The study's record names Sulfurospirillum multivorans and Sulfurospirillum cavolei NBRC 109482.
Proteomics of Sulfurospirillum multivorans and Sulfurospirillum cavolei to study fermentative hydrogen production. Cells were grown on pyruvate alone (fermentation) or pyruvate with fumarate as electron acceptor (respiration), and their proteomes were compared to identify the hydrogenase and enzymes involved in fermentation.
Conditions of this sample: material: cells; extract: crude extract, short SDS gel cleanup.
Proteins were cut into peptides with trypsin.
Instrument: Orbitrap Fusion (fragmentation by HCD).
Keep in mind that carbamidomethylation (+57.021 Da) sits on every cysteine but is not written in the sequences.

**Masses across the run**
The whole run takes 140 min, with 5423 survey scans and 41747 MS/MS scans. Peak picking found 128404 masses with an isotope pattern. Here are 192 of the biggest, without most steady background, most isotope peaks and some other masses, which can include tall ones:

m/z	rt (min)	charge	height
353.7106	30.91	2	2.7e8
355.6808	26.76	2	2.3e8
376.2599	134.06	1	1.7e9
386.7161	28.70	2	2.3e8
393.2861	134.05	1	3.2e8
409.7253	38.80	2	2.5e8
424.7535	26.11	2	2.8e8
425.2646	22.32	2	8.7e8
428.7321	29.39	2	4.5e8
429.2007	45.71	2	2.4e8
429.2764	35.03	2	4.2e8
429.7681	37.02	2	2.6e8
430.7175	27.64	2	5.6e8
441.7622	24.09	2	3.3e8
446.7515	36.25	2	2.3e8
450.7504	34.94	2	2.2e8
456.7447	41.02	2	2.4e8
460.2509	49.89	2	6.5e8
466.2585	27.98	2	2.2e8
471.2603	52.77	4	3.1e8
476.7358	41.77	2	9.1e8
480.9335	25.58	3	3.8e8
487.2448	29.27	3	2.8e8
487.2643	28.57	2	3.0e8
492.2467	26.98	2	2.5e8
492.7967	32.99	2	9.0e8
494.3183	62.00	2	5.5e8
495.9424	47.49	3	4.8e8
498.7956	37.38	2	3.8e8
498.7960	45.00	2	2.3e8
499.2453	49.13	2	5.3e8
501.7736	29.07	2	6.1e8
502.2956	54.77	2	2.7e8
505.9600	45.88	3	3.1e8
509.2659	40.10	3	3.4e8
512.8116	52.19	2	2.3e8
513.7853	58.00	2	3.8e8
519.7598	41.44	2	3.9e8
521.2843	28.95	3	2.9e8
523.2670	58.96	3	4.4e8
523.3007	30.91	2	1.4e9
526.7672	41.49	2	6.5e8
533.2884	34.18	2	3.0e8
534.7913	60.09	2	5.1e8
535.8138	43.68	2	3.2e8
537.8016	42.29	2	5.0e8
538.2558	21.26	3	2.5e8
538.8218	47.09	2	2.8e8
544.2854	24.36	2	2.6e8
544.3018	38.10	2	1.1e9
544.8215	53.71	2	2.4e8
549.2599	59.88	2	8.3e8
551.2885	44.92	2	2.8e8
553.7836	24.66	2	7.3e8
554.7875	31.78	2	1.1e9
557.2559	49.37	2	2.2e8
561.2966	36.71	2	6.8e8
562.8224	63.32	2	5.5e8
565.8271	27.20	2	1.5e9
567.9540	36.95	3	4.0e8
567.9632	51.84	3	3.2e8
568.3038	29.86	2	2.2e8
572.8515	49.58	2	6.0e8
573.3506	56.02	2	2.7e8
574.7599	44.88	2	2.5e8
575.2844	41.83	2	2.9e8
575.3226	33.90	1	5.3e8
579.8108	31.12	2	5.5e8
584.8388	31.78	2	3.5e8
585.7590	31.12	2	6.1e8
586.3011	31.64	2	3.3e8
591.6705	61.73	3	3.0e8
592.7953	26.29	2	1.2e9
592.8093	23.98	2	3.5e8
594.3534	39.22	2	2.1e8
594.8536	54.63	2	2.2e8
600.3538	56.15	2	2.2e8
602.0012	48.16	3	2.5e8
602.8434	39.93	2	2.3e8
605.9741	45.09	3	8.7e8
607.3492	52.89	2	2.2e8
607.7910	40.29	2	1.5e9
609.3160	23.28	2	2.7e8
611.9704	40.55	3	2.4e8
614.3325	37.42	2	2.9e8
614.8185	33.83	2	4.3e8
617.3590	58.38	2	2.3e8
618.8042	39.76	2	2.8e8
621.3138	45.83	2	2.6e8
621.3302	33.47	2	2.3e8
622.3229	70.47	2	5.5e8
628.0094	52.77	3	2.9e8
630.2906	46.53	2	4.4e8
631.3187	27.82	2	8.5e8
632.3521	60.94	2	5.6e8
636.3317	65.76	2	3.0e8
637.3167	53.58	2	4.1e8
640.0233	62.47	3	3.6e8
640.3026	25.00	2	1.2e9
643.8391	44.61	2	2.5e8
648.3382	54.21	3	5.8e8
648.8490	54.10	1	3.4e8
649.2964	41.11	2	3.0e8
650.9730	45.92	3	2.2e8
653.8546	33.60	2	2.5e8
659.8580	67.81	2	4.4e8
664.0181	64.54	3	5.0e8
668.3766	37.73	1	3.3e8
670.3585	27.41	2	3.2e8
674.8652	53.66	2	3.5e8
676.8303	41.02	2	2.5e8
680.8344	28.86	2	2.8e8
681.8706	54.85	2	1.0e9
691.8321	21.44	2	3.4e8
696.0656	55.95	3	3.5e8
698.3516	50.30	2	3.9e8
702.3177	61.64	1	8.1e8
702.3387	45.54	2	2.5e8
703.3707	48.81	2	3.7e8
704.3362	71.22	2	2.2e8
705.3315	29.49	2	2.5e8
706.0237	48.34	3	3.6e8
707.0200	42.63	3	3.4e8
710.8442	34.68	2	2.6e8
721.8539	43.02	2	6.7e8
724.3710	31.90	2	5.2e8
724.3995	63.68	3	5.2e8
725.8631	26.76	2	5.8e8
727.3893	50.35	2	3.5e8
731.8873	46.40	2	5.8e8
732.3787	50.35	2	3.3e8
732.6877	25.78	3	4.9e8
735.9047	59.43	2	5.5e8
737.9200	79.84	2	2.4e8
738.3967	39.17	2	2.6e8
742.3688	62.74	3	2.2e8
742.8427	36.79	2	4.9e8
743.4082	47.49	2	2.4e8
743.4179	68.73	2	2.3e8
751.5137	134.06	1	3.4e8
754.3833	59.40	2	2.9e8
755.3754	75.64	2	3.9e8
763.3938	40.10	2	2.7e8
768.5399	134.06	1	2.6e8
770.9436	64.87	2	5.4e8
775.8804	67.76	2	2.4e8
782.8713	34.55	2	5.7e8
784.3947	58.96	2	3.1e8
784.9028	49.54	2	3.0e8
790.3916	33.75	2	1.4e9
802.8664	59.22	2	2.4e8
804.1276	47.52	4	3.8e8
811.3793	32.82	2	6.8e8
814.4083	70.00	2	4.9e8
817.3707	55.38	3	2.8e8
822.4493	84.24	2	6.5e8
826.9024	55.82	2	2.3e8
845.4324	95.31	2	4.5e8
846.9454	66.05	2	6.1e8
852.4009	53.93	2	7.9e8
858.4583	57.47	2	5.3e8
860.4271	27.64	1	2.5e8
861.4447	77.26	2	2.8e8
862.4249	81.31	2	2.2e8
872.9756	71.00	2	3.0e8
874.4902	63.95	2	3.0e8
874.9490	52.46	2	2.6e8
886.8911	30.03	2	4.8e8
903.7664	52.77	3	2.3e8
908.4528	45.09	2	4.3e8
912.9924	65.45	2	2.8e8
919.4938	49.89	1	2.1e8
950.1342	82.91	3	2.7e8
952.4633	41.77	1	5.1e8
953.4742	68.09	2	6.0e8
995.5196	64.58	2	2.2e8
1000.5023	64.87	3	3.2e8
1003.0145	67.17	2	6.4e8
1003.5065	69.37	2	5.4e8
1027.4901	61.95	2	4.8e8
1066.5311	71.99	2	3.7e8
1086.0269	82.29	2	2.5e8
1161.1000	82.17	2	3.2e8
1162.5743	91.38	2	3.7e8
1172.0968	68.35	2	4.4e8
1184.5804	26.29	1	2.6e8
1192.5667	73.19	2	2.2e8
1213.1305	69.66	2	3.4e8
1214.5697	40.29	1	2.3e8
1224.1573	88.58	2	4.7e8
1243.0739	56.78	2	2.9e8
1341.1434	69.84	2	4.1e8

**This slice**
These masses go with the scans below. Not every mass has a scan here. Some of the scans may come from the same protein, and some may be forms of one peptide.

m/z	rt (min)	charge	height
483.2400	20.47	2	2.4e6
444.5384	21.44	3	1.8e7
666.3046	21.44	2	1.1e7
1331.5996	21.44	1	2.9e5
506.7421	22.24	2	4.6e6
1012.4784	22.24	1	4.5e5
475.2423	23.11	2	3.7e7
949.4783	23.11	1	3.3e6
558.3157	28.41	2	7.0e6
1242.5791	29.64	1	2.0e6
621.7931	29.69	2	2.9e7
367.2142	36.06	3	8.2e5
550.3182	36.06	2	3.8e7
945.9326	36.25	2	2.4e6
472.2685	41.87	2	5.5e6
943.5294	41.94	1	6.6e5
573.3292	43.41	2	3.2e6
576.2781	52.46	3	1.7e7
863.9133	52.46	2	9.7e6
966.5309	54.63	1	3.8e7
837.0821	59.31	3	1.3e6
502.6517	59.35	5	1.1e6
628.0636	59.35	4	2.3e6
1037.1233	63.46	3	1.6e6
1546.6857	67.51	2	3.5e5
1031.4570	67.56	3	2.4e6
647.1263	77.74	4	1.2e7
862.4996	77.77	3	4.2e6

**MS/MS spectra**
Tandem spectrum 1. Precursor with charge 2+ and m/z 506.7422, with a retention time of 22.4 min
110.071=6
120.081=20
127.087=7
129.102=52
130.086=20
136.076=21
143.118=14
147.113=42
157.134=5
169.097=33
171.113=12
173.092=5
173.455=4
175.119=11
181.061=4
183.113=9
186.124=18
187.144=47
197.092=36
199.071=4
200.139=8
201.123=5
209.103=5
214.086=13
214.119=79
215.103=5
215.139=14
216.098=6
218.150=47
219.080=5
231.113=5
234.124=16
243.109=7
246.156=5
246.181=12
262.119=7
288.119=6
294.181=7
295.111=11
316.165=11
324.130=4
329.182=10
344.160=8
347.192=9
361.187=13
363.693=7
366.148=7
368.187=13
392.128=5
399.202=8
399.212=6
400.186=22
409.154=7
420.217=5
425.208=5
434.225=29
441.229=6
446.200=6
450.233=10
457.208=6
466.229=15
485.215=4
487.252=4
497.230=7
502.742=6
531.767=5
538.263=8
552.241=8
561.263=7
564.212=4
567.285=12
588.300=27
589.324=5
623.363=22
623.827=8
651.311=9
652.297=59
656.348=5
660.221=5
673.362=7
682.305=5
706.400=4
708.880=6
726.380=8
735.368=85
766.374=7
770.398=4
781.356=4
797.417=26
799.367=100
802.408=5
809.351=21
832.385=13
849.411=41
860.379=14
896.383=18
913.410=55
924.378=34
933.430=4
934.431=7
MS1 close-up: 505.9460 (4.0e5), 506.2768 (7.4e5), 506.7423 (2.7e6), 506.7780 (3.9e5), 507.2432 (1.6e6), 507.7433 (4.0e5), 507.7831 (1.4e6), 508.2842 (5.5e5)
Interpreted peaks:
mz,ion
147.113,y1
218.150,y2
347.192,y3
434.225,y4
652.297,y6
799.367,y7
400.186,y7++
913.410,y8
457.208,y8++
214.119,b2
361.187,b3
129.102,y1-H2O
130.086,y1-NH3
200.139,y2-H2O
201.123,y2-NH3
329.182,y3-H2O
209.103,y4-NH3++
487.252,y5-H2O
588.300,y6-CH4SO
735.368,y7-CH4SO
781.356,y7-H2O
368.187,y7-CH4SO++
849.411,y8-CH4SO
896.383,y8-NH3
425.208,y8-CH4SO++
197.092,b2-NH3
344.160,b3-NH3
186.124,a2
219.080,int M[Oxidation]A
234.124,int NF-CO
262.119,int NF
288.119,int ASE
295.111,int FM[Oxidation]
366.148,int FM[Oxidation]A
409.154,int NFM[Oxidation]
120.081,immonium F
Best candidate: VNFM[Oxidation]ASEAK
ID confidence: firm

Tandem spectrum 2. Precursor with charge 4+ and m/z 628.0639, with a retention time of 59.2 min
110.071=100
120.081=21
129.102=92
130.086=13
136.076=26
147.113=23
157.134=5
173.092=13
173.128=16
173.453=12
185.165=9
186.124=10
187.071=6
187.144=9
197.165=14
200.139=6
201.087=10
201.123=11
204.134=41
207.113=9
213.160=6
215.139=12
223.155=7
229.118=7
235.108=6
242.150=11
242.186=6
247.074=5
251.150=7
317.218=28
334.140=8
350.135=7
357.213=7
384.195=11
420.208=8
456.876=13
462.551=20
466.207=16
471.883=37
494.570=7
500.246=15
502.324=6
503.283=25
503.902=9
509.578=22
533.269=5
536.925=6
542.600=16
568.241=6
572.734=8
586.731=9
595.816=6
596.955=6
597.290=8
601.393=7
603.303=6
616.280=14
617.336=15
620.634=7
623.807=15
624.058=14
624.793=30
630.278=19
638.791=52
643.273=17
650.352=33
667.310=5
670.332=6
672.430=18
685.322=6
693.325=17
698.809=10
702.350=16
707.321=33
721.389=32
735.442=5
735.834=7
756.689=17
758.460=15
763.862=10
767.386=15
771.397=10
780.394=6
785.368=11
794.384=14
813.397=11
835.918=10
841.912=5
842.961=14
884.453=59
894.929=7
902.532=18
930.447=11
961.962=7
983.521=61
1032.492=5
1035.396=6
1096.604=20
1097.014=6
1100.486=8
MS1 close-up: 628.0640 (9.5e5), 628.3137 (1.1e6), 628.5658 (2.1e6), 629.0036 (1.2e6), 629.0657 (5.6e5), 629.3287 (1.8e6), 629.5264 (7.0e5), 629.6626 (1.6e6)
Interpreted peaks:
mz,ion
147.113,y1
204.134,y2
317.218,y3
503.283,y5
650.352,y6
721.389,y7
884.453,y8
983.521,y9
1096.604,y10
617.336,y11++
771.397,y14++
835.918,y15++
603.303,y16+++
961.962,y17++
756.689,y20+++
794.384,y21+++
242.186,b2
357.213,b3
702.350,b6
420.208,b7++
638.791,b11++
707.321,b12++
471.883,b12+++
763.862,b13++
509.578,b13+++
813.397,b14++
542.600,b14+++
894.929,b15++
596.955,b15+++
930.447,b16++
620.634,b16+++
1032.492,b18++
1097.014,b19++
129.102,y1-H2O
130.086,y1-NH3
186.124,y2-H2O
685.322,b6-NH3
630.278,b11-NH3++
698.809,b12-NH3++
623.807,prec-NH3++++
185.165,int IV-CO
187.071,int EG
201.123,int ID-CO
207.113,int YA-CO
213.160,int IV
223.155,int HI-CO
229.118,int ID
235.108,int YA
247.074,int DM
251.150,int HI
334.140,int FGE
110.071,immonium H
120.081,immonium F
136.076,immonium Y
597.290,b15+++ M+1
624.058,prec-NH3++++ M+1
Best candidate: KIDMVDHEGNHHIVYAFGEIGK
ID confidence: firm

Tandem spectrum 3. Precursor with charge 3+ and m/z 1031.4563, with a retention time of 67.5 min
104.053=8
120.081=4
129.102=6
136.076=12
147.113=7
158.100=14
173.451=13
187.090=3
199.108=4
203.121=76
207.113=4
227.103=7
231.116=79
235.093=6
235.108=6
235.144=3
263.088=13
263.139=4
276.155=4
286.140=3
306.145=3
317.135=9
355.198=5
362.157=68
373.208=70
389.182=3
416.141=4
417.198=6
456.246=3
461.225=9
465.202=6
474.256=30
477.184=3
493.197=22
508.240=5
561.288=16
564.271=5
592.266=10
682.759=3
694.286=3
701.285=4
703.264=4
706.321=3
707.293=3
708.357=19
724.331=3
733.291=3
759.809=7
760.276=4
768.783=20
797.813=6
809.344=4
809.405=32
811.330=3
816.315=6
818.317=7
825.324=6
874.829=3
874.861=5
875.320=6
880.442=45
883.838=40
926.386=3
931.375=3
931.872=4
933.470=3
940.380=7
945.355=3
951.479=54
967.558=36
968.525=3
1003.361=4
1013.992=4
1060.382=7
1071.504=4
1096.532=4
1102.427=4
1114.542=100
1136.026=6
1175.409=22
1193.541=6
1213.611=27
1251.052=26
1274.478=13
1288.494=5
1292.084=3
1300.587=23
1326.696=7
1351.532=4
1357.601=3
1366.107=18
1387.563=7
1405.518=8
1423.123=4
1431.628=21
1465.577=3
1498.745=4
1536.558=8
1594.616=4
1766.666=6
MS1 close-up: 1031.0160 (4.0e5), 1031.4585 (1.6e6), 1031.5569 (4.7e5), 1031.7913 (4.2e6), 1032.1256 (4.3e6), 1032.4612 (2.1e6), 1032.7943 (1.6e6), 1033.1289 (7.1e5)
Interpreted peaks:
mz,ion
147.113,y1
276.155,y2
373.208,y3
474.256,y4
561.288,y5
708.357,y6
809.405,y7
880.442,y8
951.479,y9
1114.542,y10
1213.611,y11
1326.696,y12
1498.745,y14
1013.992,y18++
1071.504,y19++
1136.026,y20++
1193.541,y21++
1251.052,y22++
1300.587,y23++
1366.107,y24++
1431.628,y25++
231.116,b2
362.157,b3
493.197,b4
592.266,b5
707.293,b6
1351.532,b11
1465.577,b12
733.291,b12++
1594.616,b13
797.813,b13++
1766.666,b15
883.838,b15++
940.380,b16++
129.102,y1-H2O
355.198,y3-H2O
456.246,y4-H2O
933.470,y9-H2O
1096.532,y10-H2O
1292.084,y23-NH3++
1357.601,y24-NH3++
1423.123,y25-NH3++
874.829,b15-H2O++
875.320,b15-NH3++
931.375,b16-H2O++
931.872,b16-NH3++
203.121,a2
465.202,a4
564.271,a5
199.108,int TP
207.113,int YA-CO
227.103,int PE
235.093,int MM-CO
235.108,int YA
235.144,int VY-CO
263.088,int MM
263.139,int VY
286.140,int GDL
306.145,int YAA
416.141,int NEGD
461.225,int VMMV
477.184,int MMVD
104.053,immonium M
120.081,immonium F
136.076,immonium Y
Best candidate: MVMMVDDEDRENEGDLVYAATFSTPEK
ID confidence: firm

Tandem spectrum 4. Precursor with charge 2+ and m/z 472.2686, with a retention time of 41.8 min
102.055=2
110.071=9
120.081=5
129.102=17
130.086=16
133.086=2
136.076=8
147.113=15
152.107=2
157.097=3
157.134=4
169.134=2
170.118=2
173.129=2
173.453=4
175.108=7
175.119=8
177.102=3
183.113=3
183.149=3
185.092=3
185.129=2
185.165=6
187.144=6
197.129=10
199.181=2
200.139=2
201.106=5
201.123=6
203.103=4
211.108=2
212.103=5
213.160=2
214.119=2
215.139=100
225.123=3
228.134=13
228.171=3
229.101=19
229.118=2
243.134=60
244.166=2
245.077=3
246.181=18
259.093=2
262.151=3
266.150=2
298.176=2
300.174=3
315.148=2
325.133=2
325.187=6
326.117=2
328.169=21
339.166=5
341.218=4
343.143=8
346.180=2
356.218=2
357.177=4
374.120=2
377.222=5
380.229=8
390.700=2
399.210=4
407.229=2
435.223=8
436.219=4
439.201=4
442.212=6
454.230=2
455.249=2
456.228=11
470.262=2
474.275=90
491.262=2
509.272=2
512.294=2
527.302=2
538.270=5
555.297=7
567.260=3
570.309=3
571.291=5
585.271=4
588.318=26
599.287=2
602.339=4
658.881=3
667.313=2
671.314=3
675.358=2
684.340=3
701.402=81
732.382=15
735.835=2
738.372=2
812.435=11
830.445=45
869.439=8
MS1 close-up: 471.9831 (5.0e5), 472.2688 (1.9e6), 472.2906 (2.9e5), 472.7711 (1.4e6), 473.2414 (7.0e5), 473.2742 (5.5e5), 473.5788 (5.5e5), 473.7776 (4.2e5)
Interpreted peaks:
mz,ion
147.113,y1
246.181,y2
377.222,y3
474.275,y4
588.318,y5
701.402,y6
830.445,y7
243.134,b2
356.218,b3
470.262,b4
129.102,y1-H2O
130.086,y1-NH3
228.171,y2-H2O
571.291,y5-NH3
812.435,y7-H2O
225.123,b2-H2O
215.139,a2
200.139,int LN-CO
201.106,int PM-CO
212.103,int NP
228.134,int LN
229.101,int PM
325.187,int LNP
328.169,int PMV
339.166,int ELN-H2O
343.143,int NPM
357.177,int ELN
442.212,int NPMV
454.230,int ELNP
456.228,int LNPM
102.055,immonium E
Best candidate: LELNPMVK
ID confidence: firm

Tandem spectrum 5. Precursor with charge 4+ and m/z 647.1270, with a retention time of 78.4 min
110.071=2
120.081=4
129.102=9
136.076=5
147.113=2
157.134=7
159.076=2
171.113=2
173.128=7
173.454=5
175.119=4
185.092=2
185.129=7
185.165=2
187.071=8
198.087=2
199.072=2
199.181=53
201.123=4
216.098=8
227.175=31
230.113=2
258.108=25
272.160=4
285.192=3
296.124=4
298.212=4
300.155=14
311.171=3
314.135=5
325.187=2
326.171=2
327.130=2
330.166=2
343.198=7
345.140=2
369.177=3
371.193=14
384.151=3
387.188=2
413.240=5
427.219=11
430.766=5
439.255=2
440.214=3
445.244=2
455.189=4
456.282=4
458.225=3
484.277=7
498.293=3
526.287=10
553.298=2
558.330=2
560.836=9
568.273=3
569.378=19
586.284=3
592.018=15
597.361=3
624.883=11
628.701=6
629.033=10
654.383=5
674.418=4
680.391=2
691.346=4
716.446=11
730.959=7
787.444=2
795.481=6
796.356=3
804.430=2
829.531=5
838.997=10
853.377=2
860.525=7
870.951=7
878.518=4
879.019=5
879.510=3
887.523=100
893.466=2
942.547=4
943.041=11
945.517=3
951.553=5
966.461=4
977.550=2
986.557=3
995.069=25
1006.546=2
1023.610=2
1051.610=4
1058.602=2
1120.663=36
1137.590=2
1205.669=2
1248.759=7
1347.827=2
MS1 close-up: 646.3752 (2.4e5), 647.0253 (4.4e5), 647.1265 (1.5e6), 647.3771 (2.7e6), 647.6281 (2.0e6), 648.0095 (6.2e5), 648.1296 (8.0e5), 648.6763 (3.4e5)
Interpreted peaks:
mz,ion
175.119,y1
569.378,y5
285.192,y5++
716.446,y6
829.531,y7
1023.610,y9
1120.663,y10
560.836,y10++
1248.759,y11
624.883,y11++
1347.827,y12
674.418,y12++
730.959,y13++
795.481,y14++
838.997,y15++
887.523,y16++
592.018,y16+++
951.553,y17++
995.069,y18++
1051.610,y19++
227.175,b2
298.212,b3
413.240,b4
484.277,b5
597.361,b6
878.518,y16-H2O++
942.547,y17-H2O++
943.041,y17-NH3++
986.557,y18-NH3++
199.181,a2
456.282,a5
157.134,int LA-CO
159.076,int AD-CO
173.128,int LS-CO
185.092,int PS
185.129,int LA
187.071,int AD
198.087,int SQ-H2O
201.123,int LS
216.098,int SQ
258.108,int ADA
272.160,int ALS
296.124,int PSE-H2O
300.155,int LAD
314.135,int PSE
330.166,int SEL
371.193,int LADA
387.188,int DALS
427.219,int PSEL
526.287,int PSELV
654.383,int PSELVK
110.071,immonium H
120.081,immonium F
879.019,y16-H2O++ M+1
Best candidate: ILADALSQPSELVKPGHIFPLIAR
ID confidence: firm

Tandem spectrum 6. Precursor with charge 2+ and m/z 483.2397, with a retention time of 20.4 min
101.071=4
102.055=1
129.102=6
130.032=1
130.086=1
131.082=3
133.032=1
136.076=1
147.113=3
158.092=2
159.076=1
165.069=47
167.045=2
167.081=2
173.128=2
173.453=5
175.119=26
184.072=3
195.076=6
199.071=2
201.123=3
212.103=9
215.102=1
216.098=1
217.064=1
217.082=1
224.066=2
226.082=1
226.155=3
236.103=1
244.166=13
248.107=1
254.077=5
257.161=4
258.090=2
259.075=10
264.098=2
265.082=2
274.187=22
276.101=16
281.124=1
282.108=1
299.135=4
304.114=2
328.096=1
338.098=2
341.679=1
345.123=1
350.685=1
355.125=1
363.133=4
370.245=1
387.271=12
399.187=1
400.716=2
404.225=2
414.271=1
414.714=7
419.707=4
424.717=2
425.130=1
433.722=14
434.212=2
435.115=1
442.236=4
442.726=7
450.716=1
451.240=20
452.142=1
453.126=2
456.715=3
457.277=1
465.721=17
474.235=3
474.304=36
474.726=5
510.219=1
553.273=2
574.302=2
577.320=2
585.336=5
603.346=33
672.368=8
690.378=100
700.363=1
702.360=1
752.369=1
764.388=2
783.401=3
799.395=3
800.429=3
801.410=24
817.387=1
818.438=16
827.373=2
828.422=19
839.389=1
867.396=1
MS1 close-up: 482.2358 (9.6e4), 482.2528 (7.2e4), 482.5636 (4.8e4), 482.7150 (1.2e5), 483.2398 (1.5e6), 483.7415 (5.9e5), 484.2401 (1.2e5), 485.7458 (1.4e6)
Interpreted peaks:
mz,ion
175.119,y1
274.187,y2
387.271,y3
474.304,y4
603.346,y5
690.378,y6
818.438,y7
276.101,b2
363.133,b3
158.092,y1-NH3
257.161,y2-NH3
370.245,y3-NH3
457.277,y4-NH3
585.336,y5-H2O
672.368,y6-H2O
800.429,y7-H2O
801.410,y7-NH3
400.716,y7-H2O++
212.103,b2-CH4SO
258.090,b2-H2O
259.075,b2-NH3
299.135,b3-CH4SO
345.123,b3-H2O
248.107,a2
451.240,prec-CH4SO++
474.235,prec-H2O++
474.726,prec-NH3++
173.128,int SL-CO
199.071,int SE-H2O
201.123,int SL
216.098,int QS
217.082,int SE
304.114,int SES
101.071,immonium Q
102.055,immonium E
Best candidate: M[Oxidation]QSESLVR
ID confidence: firm
Likely co-fragmented peptide: M[Oxidation]DQCGLPK (2+, m/z 482.71): y1 147.113, y2 244.166, y4 414.271, y5 574.302, y6 702.360, y7 817.387

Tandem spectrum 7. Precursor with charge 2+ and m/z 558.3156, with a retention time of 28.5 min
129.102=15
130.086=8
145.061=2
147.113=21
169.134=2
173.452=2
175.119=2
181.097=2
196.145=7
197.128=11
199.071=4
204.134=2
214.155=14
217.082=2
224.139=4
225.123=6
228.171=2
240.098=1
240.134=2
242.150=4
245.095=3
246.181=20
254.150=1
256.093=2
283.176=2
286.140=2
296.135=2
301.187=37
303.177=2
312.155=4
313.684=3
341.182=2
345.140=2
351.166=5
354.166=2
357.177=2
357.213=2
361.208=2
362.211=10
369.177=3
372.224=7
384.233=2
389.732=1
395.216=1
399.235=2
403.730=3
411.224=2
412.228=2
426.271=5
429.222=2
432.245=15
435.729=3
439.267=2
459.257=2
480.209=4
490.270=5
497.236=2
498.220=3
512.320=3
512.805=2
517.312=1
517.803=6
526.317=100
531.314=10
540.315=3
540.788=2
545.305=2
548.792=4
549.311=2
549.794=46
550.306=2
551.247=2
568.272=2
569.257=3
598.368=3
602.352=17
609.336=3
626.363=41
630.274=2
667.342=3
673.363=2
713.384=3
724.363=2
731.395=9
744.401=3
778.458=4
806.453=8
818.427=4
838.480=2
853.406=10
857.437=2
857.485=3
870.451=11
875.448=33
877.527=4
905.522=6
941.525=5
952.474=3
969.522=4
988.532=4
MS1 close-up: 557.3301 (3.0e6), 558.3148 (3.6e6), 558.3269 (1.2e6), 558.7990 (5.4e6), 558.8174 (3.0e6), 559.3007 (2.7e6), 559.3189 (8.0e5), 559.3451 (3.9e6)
Interpreted peaks:
mz,ion
147.113,y1
246.181,y2
490.270,y4
399.235,b3
512.320,b4
626.363,b5
313.684,b5++
362.211,b6++
870.451,b7
435.729,b7++
969.522,b8
129.102,y1-H2O
130.086,y1-NH3
228.171,y2-H2O
426.271,y4-CH4SO
540.315,y5-CH4SO
609.336,b5-NH3
806.453,b7-CH4SO
905.522,b8-CH4SO
598.368,a5
941.525,a8
526.317,prec-CH4SO++
549.311,prec-H2O++
357.177,int ELN
Best candidate: RLELNPM[Oxidation]VK
ID confidence: firm
Likely co-fragmented peptide: QLGSEAVGEVK (2+, m/z 558.80): b2 242.150, y4 432.245, y5 531.314, y6 602.352, y7 731.395, y8 818.427, y9 875.448, y10 988.532

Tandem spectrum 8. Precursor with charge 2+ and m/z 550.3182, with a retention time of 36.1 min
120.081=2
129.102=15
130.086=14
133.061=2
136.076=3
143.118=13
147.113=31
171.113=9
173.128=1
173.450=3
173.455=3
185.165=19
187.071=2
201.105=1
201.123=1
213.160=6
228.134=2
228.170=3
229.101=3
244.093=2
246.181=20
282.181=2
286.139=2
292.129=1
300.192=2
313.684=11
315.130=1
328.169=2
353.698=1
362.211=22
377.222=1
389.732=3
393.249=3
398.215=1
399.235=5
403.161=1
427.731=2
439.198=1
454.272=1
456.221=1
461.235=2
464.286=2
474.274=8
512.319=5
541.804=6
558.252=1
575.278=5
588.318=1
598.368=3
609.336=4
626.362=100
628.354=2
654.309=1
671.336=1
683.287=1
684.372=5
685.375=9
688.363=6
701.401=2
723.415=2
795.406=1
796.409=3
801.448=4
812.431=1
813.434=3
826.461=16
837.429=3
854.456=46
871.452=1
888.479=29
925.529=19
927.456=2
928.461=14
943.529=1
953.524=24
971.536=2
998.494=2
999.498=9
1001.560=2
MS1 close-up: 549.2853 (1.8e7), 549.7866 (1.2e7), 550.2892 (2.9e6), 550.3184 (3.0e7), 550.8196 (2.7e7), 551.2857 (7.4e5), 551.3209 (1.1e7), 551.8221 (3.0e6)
Relative to scan 7, this peptide measures about 15.99 Da lighter. Recurring here: scan 7's b3, b4, b5, b5++, b6++, y1 and y2. Shifted by that mass, divided by the ion's charge: scan 7's b7 to 854.456, b7++ to 427.731, b8 to 953.524, y4 to 474.274.
Interpreted peaks:
mz,ion
147.113,y1
246.181,y2
377.222,y3
474.274,y4
588.318,y5
701.401,y6
943.529,y8
399.235,b3
512.319,b4
626.362,b5
313.684,b5++
723.415,b6
362.211,b6++
854.456,b7
427.731,b7++
953.524,b8
129.102,y1-H2O
130.086,y1-NH3
228.170,y2-H2O
684.372,y6-NH3
812.431,y7-H2O
609.336,b5-NH3
353.698,b6-NH3++
837.429,b7-NH3
598.368,a5
826.461,a7
925.529,a8
541.804,prec-NH3++
201.105,int PM-CO
228.134,int LN
229.101,int PM
328.169,int PMV
Best candidate: RLELNPMVK
ID confidence: firm
Likely co-fragmented peptide: VADQGYAFVK (2+, m/z 549.28): b2 171.113, b3 286.139, y3 393.249, y4 464.286, y8 927.456, y9 998.494

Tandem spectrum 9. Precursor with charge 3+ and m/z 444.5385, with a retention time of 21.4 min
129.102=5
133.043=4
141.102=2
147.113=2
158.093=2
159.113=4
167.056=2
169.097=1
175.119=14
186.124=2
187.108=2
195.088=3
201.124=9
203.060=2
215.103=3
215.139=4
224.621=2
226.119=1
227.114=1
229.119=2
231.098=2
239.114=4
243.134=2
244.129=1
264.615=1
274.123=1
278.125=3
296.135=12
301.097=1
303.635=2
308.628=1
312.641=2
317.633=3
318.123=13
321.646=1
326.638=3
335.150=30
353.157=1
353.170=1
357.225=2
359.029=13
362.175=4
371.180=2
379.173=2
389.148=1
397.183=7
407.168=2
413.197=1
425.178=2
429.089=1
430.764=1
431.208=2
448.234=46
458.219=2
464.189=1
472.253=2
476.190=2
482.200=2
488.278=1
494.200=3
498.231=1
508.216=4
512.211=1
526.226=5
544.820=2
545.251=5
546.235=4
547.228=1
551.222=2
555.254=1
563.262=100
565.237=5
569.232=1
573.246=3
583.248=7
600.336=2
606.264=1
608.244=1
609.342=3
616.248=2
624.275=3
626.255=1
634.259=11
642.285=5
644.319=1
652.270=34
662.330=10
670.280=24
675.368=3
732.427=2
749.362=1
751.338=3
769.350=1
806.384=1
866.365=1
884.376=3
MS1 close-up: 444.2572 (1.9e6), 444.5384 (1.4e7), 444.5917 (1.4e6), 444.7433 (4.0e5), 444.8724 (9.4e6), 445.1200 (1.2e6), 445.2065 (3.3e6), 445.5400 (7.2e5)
Interpreted peaks:
mz,ion
175.119,y1
335.150,y2
448.234,y3
224.621,y3++
563.262,y4
662.330,y5
749.362,y6
806.384,y7
296.135,b3
397.183,b4
526.226,b5
583.248,b6
670.280,b7
769.350,b8
884.376,b9
158.093,y1-NH3
318.123,y2-NH3
431.208,y3-NH3
545.251,y4-H2O
546.235,y4-NH3
644.319,y5-H2O
278.125,b3-H2O
379.173,b4-H2O
508.216,b5-H2O
565.237,b6-H2O
652.270,b7-H2O
326.638,b7-H2O++
751.338,b8-H2O
866.365,b9-H2O
498.231,a5
555.254,a6
642.285,a7
159.113,int SV-CO
169.097,int SV-H2O
187.108,int SV
195.088,int GH
201.124,int DL-CO
215.103,int VD
226.119,int GSV-H2O
229.119,int DL
231.098,int TE
239.114,int HT
244.129,int GSV
274.123,int LC
389.148,int DLC
425.178,int GHTE
133.043,immonium C(cam)
Best candidate: TGHTEGSVDLCR
ID confidence: firm

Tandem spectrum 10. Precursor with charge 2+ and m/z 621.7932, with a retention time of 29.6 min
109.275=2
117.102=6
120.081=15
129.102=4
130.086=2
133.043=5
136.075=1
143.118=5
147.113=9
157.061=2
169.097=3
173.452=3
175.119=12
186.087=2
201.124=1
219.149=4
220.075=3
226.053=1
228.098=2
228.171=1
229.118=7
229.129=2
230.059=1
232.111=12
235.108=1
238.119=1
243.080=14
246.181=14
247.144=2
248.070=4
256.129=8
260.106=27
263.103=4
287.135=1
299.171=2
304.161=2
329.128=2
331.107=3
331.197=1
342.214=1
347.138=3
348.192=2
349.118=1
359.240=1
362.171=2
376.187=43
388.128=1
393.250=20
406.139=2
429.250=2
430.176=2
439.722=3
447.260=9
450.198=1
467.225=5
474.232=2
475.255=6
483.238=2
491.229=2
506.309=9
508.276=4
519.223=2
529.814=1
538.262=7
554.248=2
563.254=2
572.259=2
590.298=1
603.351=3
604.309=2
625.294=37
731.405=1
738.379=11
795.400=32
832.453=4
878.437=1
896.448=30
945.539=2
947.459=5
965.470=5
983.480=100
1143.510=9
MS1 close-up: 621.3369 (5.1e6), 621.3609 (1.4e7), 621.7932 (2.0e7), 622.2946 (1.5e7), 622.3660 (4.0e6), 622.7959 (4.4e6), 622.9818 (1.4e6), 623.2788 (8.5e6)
Interpreted peaks:
mz,ion
175.119,y1
304.161,y2
467.225,y3
538.262,y4
625.294,y5
738.379,y6
795.400,y7
896.448,y8
983.480,y9
1143.510,y10
572.259,y10++
260.106,b2
347.138,b3
287.135,y2-NH3
450.198,y3-NH3
878.437,y8-H2O
439.722,y8-H2O++
965.470,y9-H2O
483.238,y9-H2O++
563.254,y10-H2O++
329.128,b3-H2O
430.176,b4-H2O
232.111,a2
201.124,int IS
220.075,int CS-CO
230.059,int CS-H2O
235.108,int AY
248.070,int CS
331.107,int CST-H2O
349.118,int CST
406.139,int CSTG
133.043,immonium C(cam)
136.075,immonium Y
Best candidate: VCSTGISAYER
ID confidence: firm

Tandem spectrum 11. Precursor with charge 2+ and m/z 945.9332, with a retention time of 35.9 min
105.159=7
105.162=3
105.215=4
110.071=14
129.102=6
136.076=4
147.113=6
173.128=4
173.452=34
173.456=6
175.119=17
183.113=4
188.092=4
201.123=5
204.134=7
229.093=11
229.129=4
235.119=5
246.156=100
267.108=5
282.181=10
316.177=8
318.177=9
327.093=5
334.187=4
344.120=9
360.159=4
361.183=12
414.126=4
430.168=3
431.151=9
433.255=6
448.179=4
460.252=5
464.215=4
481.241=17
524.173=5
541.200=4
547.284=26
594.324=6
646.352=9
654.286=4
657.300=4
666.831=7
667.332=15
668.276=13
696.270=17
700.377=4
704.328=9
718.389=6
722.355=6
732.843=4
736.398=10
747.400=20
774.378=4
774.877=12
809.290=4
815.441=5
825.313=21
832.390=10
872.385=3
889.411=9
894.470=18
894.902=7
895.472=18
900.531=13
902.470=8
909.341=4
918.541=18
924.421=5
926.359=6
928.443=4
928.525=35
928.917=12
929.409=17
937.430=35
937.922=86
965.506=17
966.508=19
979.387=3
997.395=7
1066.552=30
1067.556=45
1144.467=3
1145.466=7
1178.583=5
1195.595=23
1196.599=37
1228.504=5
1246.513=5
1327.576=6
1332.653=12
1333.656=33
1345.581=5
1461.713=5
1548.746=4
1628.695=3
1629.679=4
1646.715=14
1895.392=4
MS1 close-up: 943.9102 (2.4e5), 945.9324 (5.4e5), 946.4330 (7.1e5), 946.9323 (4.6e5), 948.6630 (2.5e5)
Interpreted peaks:
mz,ion
175.119,y1
246.156,y2
361.183,y3
460.252,y4
547.284,y5
646.352,y6
747.400,y7
894.470,y8
965.506,y9
1066.552,y10
1195.595,y11
1332.653,y12
666.831,y12++
774.378,y14++
229.093,b2
344.120,b3
431.151,b4
696.270,b6
825.313,b7
926.359,b8
997.395,b9
1144.467,b10
229.129,y2-NH3
327.093,b3-NH3
414.126,b4-NH3
541.200,b5-H2O
909.341,b8-NH3
979.387,b9-H2O
1628.695,b15-NH3
668.276,a6
173.128,int TV-CO
183.113,int TV-H2O
201.123,int TV
267.108,int HE
110.071,immonium H
895.472,y8 M+1
966.508,y9 M+1
Best candidate: NNDSQHETAFTVSVDAR
ID confidence: firm

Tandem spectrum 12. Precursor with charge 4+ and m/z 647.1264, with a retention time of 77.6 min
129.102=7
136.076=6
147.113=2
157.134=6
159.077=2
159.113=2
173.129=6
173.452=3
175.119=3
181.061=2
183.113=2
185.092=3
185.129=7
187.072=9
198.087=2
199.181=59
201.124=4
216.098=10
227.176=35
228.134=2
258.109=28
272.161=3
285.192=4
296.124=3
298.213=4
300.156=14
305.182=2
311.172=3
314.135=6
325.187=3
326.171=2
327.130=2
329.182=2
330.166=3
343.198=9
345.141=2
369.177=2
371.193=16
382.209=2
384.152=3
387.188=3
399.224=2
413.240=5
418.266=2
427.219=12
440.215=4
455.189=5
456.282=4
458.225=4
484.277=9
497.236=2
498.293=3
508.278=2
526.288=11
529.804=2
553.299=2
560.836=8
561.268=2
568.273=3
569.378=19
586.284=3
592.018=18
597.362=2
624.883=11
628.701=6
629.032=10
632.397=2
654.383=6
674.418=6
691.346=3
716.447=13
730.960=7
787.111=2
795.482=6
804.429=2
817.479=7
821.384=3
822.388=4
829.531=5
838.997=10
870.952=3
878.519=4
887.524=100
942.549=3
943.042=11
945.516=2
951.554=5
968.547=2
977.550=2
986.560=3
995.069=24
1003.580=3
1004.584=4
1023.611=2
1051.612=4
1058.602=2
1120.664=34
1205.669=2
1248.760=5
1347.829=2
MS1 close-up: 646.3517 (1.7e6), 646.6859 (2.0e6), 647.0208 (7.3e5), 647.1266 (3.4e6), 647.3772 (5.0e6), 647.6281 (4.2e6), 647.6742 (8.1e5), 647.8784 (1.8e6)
The same precursor as scan 5. The peaks in common include that scan's y13++, y14++, y15++, y16++, y16+++, y17++, y18++ and y19++.
Interpreted peaks:
mz,ion
175.119,y1
569.378,y5
285.192,y5++
716.447,y6
829.531,y7
1023.611,y9
1120.664,y10
560.836,y10++
1248.760,y11
624.883,y11++
1347.829,y12
674.418,y12++
730.960,y13++
795.482,y14++
838.997,y15++
887.524,y16++
592.018,y16+++
951.554,y17++
995.069,y18++
1051.612,y19++
787.111,y22+++
227.176,b2
298.213,b3
413.240,b4
484.277,b5
597.362,b6
878.519,y16-H2O++
942.549,y17-H2O++
943.042,y17-NH3++
986.560,y18-NH3++
199.181,a2
456.282,a5
157.134,int LA-CO
159.077,int AD-CO
173.129,int LS-CO
183.113,int LS-H2O
185.092,int PS
185.129,int LA
187.072,int AD
198.087,int SQ-H2O
201.124,int LS
216.098,int SQ
258.109,int ADA
272.161,int ALS
296.124,int PSE-H2O
300.156,int LAD
311.172,int LSQ-H2O
314.135,int PSE
329.182,int LSQ
330.166,int SEL
371.193,int LADA
387.188,int DALS
427.219,int PSEL
526.288,int PSELV
654.383,int PSELVK
Best candidate: ILADALSQPSELVKPGHIFPLIAR
ID confidence: firm

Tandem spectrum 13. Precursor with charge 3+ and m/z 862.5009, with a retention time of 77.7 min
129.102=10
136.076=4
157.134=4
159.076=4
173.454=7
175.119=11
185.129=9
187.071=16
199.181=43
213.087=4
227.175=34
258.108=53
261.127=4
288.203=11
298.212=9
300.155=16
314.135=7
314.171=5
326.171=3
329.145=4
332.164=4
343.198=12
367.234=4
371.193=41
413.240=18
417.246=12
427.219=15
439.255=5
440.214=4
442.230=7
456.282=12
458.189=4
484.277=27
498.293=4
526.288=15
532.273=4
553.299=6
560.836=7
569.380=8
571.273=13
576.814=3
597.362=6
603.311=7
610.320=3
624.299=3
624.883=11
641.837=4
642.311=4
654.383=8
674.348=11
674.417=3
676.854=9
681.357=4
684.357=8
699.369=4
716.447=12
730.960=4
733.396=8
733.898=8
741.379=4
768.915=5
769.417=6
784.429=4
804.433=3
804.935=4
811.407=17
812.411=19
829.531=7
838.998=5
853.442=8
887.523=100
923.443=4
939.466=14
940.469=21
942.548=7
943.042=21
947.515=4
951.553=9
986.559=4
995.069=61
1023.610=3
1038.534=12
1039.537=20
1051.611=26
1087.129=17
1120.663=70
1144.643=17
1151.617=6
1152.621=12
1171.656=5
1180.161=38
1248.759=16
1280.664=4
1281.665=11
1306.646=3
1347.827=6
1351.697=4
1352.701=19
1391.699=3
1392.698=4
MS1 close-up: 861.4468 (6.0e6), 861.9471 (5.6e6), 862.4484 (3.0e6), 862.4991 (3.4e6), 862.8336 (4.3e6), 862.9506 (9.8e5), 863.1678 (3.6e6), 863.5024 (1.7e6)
The same neutral mass as scan 5, at another charge. The peaks in common include that scan's y12, y12++, y13++, y15++, y16++, y17++, y18++ and y19++.
Interpreted peaks:
mz,ion
175.119,y1
569.380,y5
716.447,y6
829.531,y7
1023.610,y9
1120.663,y10
560.836,y10++
1248.759,y11
624.883,y11++
1347.827,y12
674.417,y12++
730.960,y13++
838.998,y15++
887.523,y16++
951.553,y17++
995.069,y18++
1051.611,y19++
1087.129,y20++
1144.643,y21++
1180.161,y22++
227.175,b2
298.212,b3
413.240,b4
484.277,b5
597.362,b6
942.548,y17-H2O++
943.042,y17-NH3++
986.559,y18-NH3++
1171.656,y22-NH3++
199.181,a2
456.282,a5
157.134,int LA-CO
185.129,int LA
300.155,int LAD
314.135,int PSE
427.219,int PSEL
526.288,int PSELV
654.383,int PSELVK
Best candidate: ILADALSQPSELVKPGHIFPLIAR
ID confidence: firm
Likely co-fragmented peptide: DAAIAELVQHAADELR (2+, m/z 861.44): b2 187.071, b3 258.108, y2 288.203, b4 371.193, y3 417.246, b5 442.230, y4 532.273, b6 571.273, y5 603.311, y6 674.348, b7 684.357, y7 811.407, y8 939.466, y9 1038.534, y10 1151.617, y11 1280.664, y12 1351.697

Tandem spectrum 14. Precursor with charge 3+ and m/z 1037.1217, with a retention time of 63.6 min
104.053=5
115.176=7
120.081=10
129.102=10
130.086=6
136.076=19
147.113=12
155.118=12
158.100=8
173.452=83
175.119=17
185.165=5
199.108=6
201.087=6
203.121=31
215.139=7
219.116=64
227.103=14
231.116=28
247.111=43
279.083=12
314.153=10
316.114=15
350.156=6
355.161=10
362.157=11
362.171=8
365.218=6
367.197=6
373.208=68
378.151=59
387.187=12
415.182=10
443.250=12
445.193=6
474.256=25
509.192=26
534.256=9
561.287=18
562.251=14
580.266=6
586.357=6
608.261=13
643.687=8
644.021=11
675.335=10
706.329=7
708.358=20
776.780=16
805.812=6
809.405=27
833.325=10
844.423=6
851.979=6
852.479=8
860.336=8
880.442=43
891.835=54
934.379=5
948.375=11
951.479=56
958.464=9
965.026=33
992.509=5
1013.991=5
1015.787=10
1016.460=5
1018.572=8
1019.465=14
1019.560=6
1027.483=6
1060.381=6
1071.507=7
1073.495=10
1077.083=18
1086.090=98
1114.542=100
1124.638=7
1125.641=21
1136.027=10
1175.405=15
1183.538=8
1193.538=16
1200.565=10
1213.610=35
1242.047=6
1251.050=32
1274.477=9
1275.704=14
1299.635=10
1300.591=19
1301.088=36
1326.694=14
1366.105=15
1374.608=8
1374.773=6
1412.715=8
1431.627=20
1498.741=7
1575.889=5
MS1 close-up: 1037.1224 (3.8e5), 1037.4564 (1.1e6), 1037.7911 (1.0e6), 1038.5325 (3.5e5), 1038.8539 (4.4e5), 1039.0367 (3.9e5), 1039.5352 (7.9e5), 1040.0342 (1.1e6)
Interpreted peaks:
mz,ion
147.113,y1
373.208,y3
474.256,y4
561.287,y5
708.358,y6
809.405,y7
880.442,y8
951.479,y9
1114.542,y10
1213.610,y11
1326.694,y12
1498.741,y14
1013.991,y18++
1071.507,y19++
1136.027,y20++
1193.538,y21++
1251.050,y22++
1300.591,y23++
1366.105,y24++
1431.627,y25++
247.111,b2
378.151,b3
509.192,b4
608.261,b5
805.812,b13++
891.835,b15++
948.375,b16++
129.102,y1-H2O
130.086,y1-NH3
1242.047,y22-H2O++
314.153,b3-CH4SO
445.193,b4-CH4SO
219.116,a2
350.156,a3
580.266,a5
199.108,int TP
203.121,int VM-CO
227.103,int PE
231.116,int VM
362.157,int VMM
415.182,int EGDL
104.053,immonium M
120.081,immonium F
136.076,immonium Y
1301.088,y23++ M+1
Best candidate: M[Oxidation]VMMVDDEDRENEGDLVYAATFSTPEK selected as M+1
ID confidence: good
Other possibilities: MVM[Oxidation]MVDDEDRENEGDLVYAATFSTPEK selected as M+1 (speculative)
Same sequence; the site is what is uncertain.

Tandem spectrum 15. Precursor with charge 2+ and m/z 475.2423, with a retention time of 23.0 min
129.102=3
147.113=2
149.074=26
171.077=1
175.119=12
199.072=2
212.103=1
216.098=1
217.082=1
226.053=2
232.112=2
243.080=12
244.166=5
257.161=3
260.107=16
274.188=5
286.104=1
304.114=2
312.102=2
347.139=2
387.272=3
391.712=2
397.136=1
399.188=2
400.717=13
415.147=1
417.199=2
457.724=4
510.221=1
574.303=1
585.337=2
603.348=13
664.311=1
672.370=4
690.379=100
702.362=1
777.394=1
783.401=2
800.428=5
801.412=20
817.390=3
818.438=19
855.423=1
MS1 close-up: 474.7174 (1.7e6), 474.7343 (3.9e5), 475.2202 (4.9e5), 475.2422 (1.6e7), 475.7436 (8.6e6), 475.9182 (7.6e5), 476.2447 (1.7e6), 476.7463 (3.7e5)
Relative to scan 6, the neutral mass is about 15.99 Da lighter. The peaks in common include that scan's y1, y2, y3, y5, y6 and y7. Shifted by that mass: scan 6's b2 to 260.107, b3 to 347.139.
Interpreted peaks:
mz,ion
175.119,y1
274.188,y2
387.272,y3
603.348,y5
690.379,y6
818.438,y7
260.107,b2
347.139,b3
257.161,y2-NH3
585.337,y5-H2O
672.370,y6-H2O
800.428,y7-H2O
801.412,y7-NH3
400.717,y7-H2O++
243.080,b2-NH3
232.112,a2
199.072,int SE-H2O
216.098,int QS
217.082,int SE
286.104,int SES-H2O
304.114,int SES
417.199,int SESL
Best candidate: MQSESLVR
ID confidence: firm

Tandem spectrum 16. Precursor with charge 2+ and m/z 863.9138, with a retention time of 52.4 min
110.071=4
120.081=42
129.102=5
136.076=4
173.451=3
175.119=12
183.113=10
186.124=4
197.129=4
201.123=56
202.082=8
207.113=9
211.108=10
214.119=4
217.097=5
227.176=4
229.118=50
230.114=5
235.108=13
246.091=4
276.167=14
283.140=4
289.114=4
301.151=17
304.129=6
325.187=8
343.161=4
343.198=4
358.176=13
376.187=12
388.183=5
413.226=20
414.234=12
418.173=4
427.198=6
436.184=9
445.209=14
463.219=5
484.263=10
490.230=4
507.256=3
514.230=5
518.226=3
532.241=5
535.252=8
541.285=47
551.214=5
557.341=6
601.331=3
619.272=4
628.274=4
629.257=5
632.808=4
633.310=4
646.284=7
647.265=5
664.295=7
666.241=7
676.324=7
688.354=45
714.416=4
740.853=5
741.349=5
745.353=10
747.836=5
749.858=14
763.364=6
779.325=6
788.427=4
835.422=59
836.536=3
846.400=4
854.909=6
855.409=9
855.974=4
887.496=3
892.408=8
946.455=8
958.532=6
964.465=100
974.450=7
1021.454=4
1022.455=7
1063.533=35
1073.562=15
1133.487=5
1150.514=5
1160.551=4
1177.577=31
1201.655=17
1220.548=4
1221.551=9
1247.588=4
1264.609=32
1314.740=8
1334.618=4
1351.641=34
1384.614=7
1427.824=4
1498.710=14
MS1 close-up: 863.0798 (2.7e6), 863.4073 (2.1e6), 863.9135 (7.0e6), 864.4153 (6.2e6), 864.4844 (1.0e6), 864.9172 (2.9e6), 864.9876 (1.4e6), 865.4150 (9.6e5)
Interpreted peaks:
mz,ion
175.119,y1
276.167,y2
413.226,y3
484.263,y4
541.285,y5
688.354,y6
835.422,y7
964.465,y8
1063.533,y9
1177.577,y10
1264.609,y11
632.808,y11++
1351.641,y12
676.324,y12++
1498.710,y13
749.858,y13++
229.118,b2
376.187,b3
463.219,b4
664.295,b6
763.364,b7
892.408,b8
946.455,y8-H2O
1160.551,y10-NH3
1247.588,y11-NH3
1334.618,y12-NH3
740.853,y13-H2O++
741.349,y13-NH3++
211.108,b2-H2O
358.176,b3-H2O
445.209,b4-H2O
532.241,b5-H2O
646.284,b6-H2O
647.265,b6-NH3
745.353,b7-H2O
1022.455,b9-NH3
201.123,a2
854.909,prec-H2O++
855.409,prec-NH3++
186.124,int NV-CO
202.082,int SN
207.113,int FS-CO
214.119,int NV
217.097,int FS-H2O
235.108,int FS
283.140,int SNV-H2O
289.114,int SSN
301.151,int SNV
343.161,int NVE
388.183,int SSNV
436.184,int FSSN
490.230,int NVEF
110.071,immonium H
120.081,immonium F
633.310,y11++ M+1
Best candidate: EVFSSNVEFFGAHTR
ID confidence: firm

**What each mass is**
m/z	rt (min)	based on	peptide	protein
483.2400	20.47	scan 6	M[Oxidation]QSESLVR	ribB2
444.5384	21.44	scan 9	TGHTEGSVDLCR	ribB2
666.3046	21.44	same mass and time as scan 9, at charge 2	TGHTEGSVDLCR	ribB2
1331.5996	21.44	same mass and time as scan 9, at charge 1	TGHTEGSVDLCR	ribB2
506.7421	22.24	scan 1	VNFM[Oxidation]ASEAK	ribB2
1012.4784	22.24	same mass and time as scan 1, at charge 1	VNFM[Oxidation]ASEAK	ribB2
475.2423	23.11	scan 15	MQSESLVR	ribB2
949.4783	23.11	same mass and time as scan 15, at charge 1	MQSESLVR	ribB2
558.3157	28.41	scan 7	RLELNPM[Oxidation]VK	ribB2
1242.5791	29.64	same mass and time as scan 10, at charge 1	VCSTGISAYER	ribB2
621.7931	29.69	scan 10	VCSTGISAYER	ribB2
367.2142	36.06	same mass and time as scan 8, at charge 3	RLELNPMVK	ribB2
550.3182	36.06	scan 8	RLELNPMVK	ribB2
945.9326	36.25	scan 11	NNDSQHETAFTVSVDAR	ribB2
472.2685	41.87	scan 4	LELNPMVK	ribB2
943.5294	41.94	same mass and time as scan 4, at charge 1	LELNPMVK	ribB2
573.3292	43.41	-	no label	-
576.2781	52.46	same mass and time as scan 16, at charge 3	EVFSSNVEFFGAHTR	ribB2
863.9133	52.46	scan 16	EVFSSNVEFFGAHTR	ribB2
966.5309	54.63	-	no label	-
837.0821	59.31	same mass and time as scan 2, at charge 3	KIDMVDHEGNHHIVYAFGEIGK	ribB2
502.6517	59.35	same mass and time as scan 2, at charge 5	KIDMVDHEGNHHIVYAFGEIGK	ribB2
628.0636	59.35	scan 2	KIDMVDHEGNHHIVYAFGEIGK	ribB2
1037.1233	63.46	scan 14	M[Oxidation]VMMVDDEDRENEGDLVYAATFSTPEK selected as M+1 (site uncertain)	ribB2
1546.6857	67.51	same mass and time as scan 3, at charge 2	MVMMVDDEDRENEGDLVYAATFSTPEK	ribB2
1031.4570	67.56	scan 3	MVMMVDDEDRENEGDLVYAATFSTPEK	ribB2
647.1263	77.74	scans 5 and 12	ILADALSQPSELVKPGHIFPLIAR	ribB2
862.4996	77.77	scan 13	ILADALSQPSELVKPGHIFPLIAR	ribB2

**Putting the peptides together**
- Scans 1, 2, 3, 4, 5, 6, 7, 8, 9, 10, 11, 12, 13, 14, 15 and 16: 11 peptides of 3,4-dihydroxy-2-butanone 4-phosphate synthase (ribB2, A0AA86AL10). These scans cover residues 18-53, 67-103, 109-132, 140-151 and 199-243 of its 340 residues.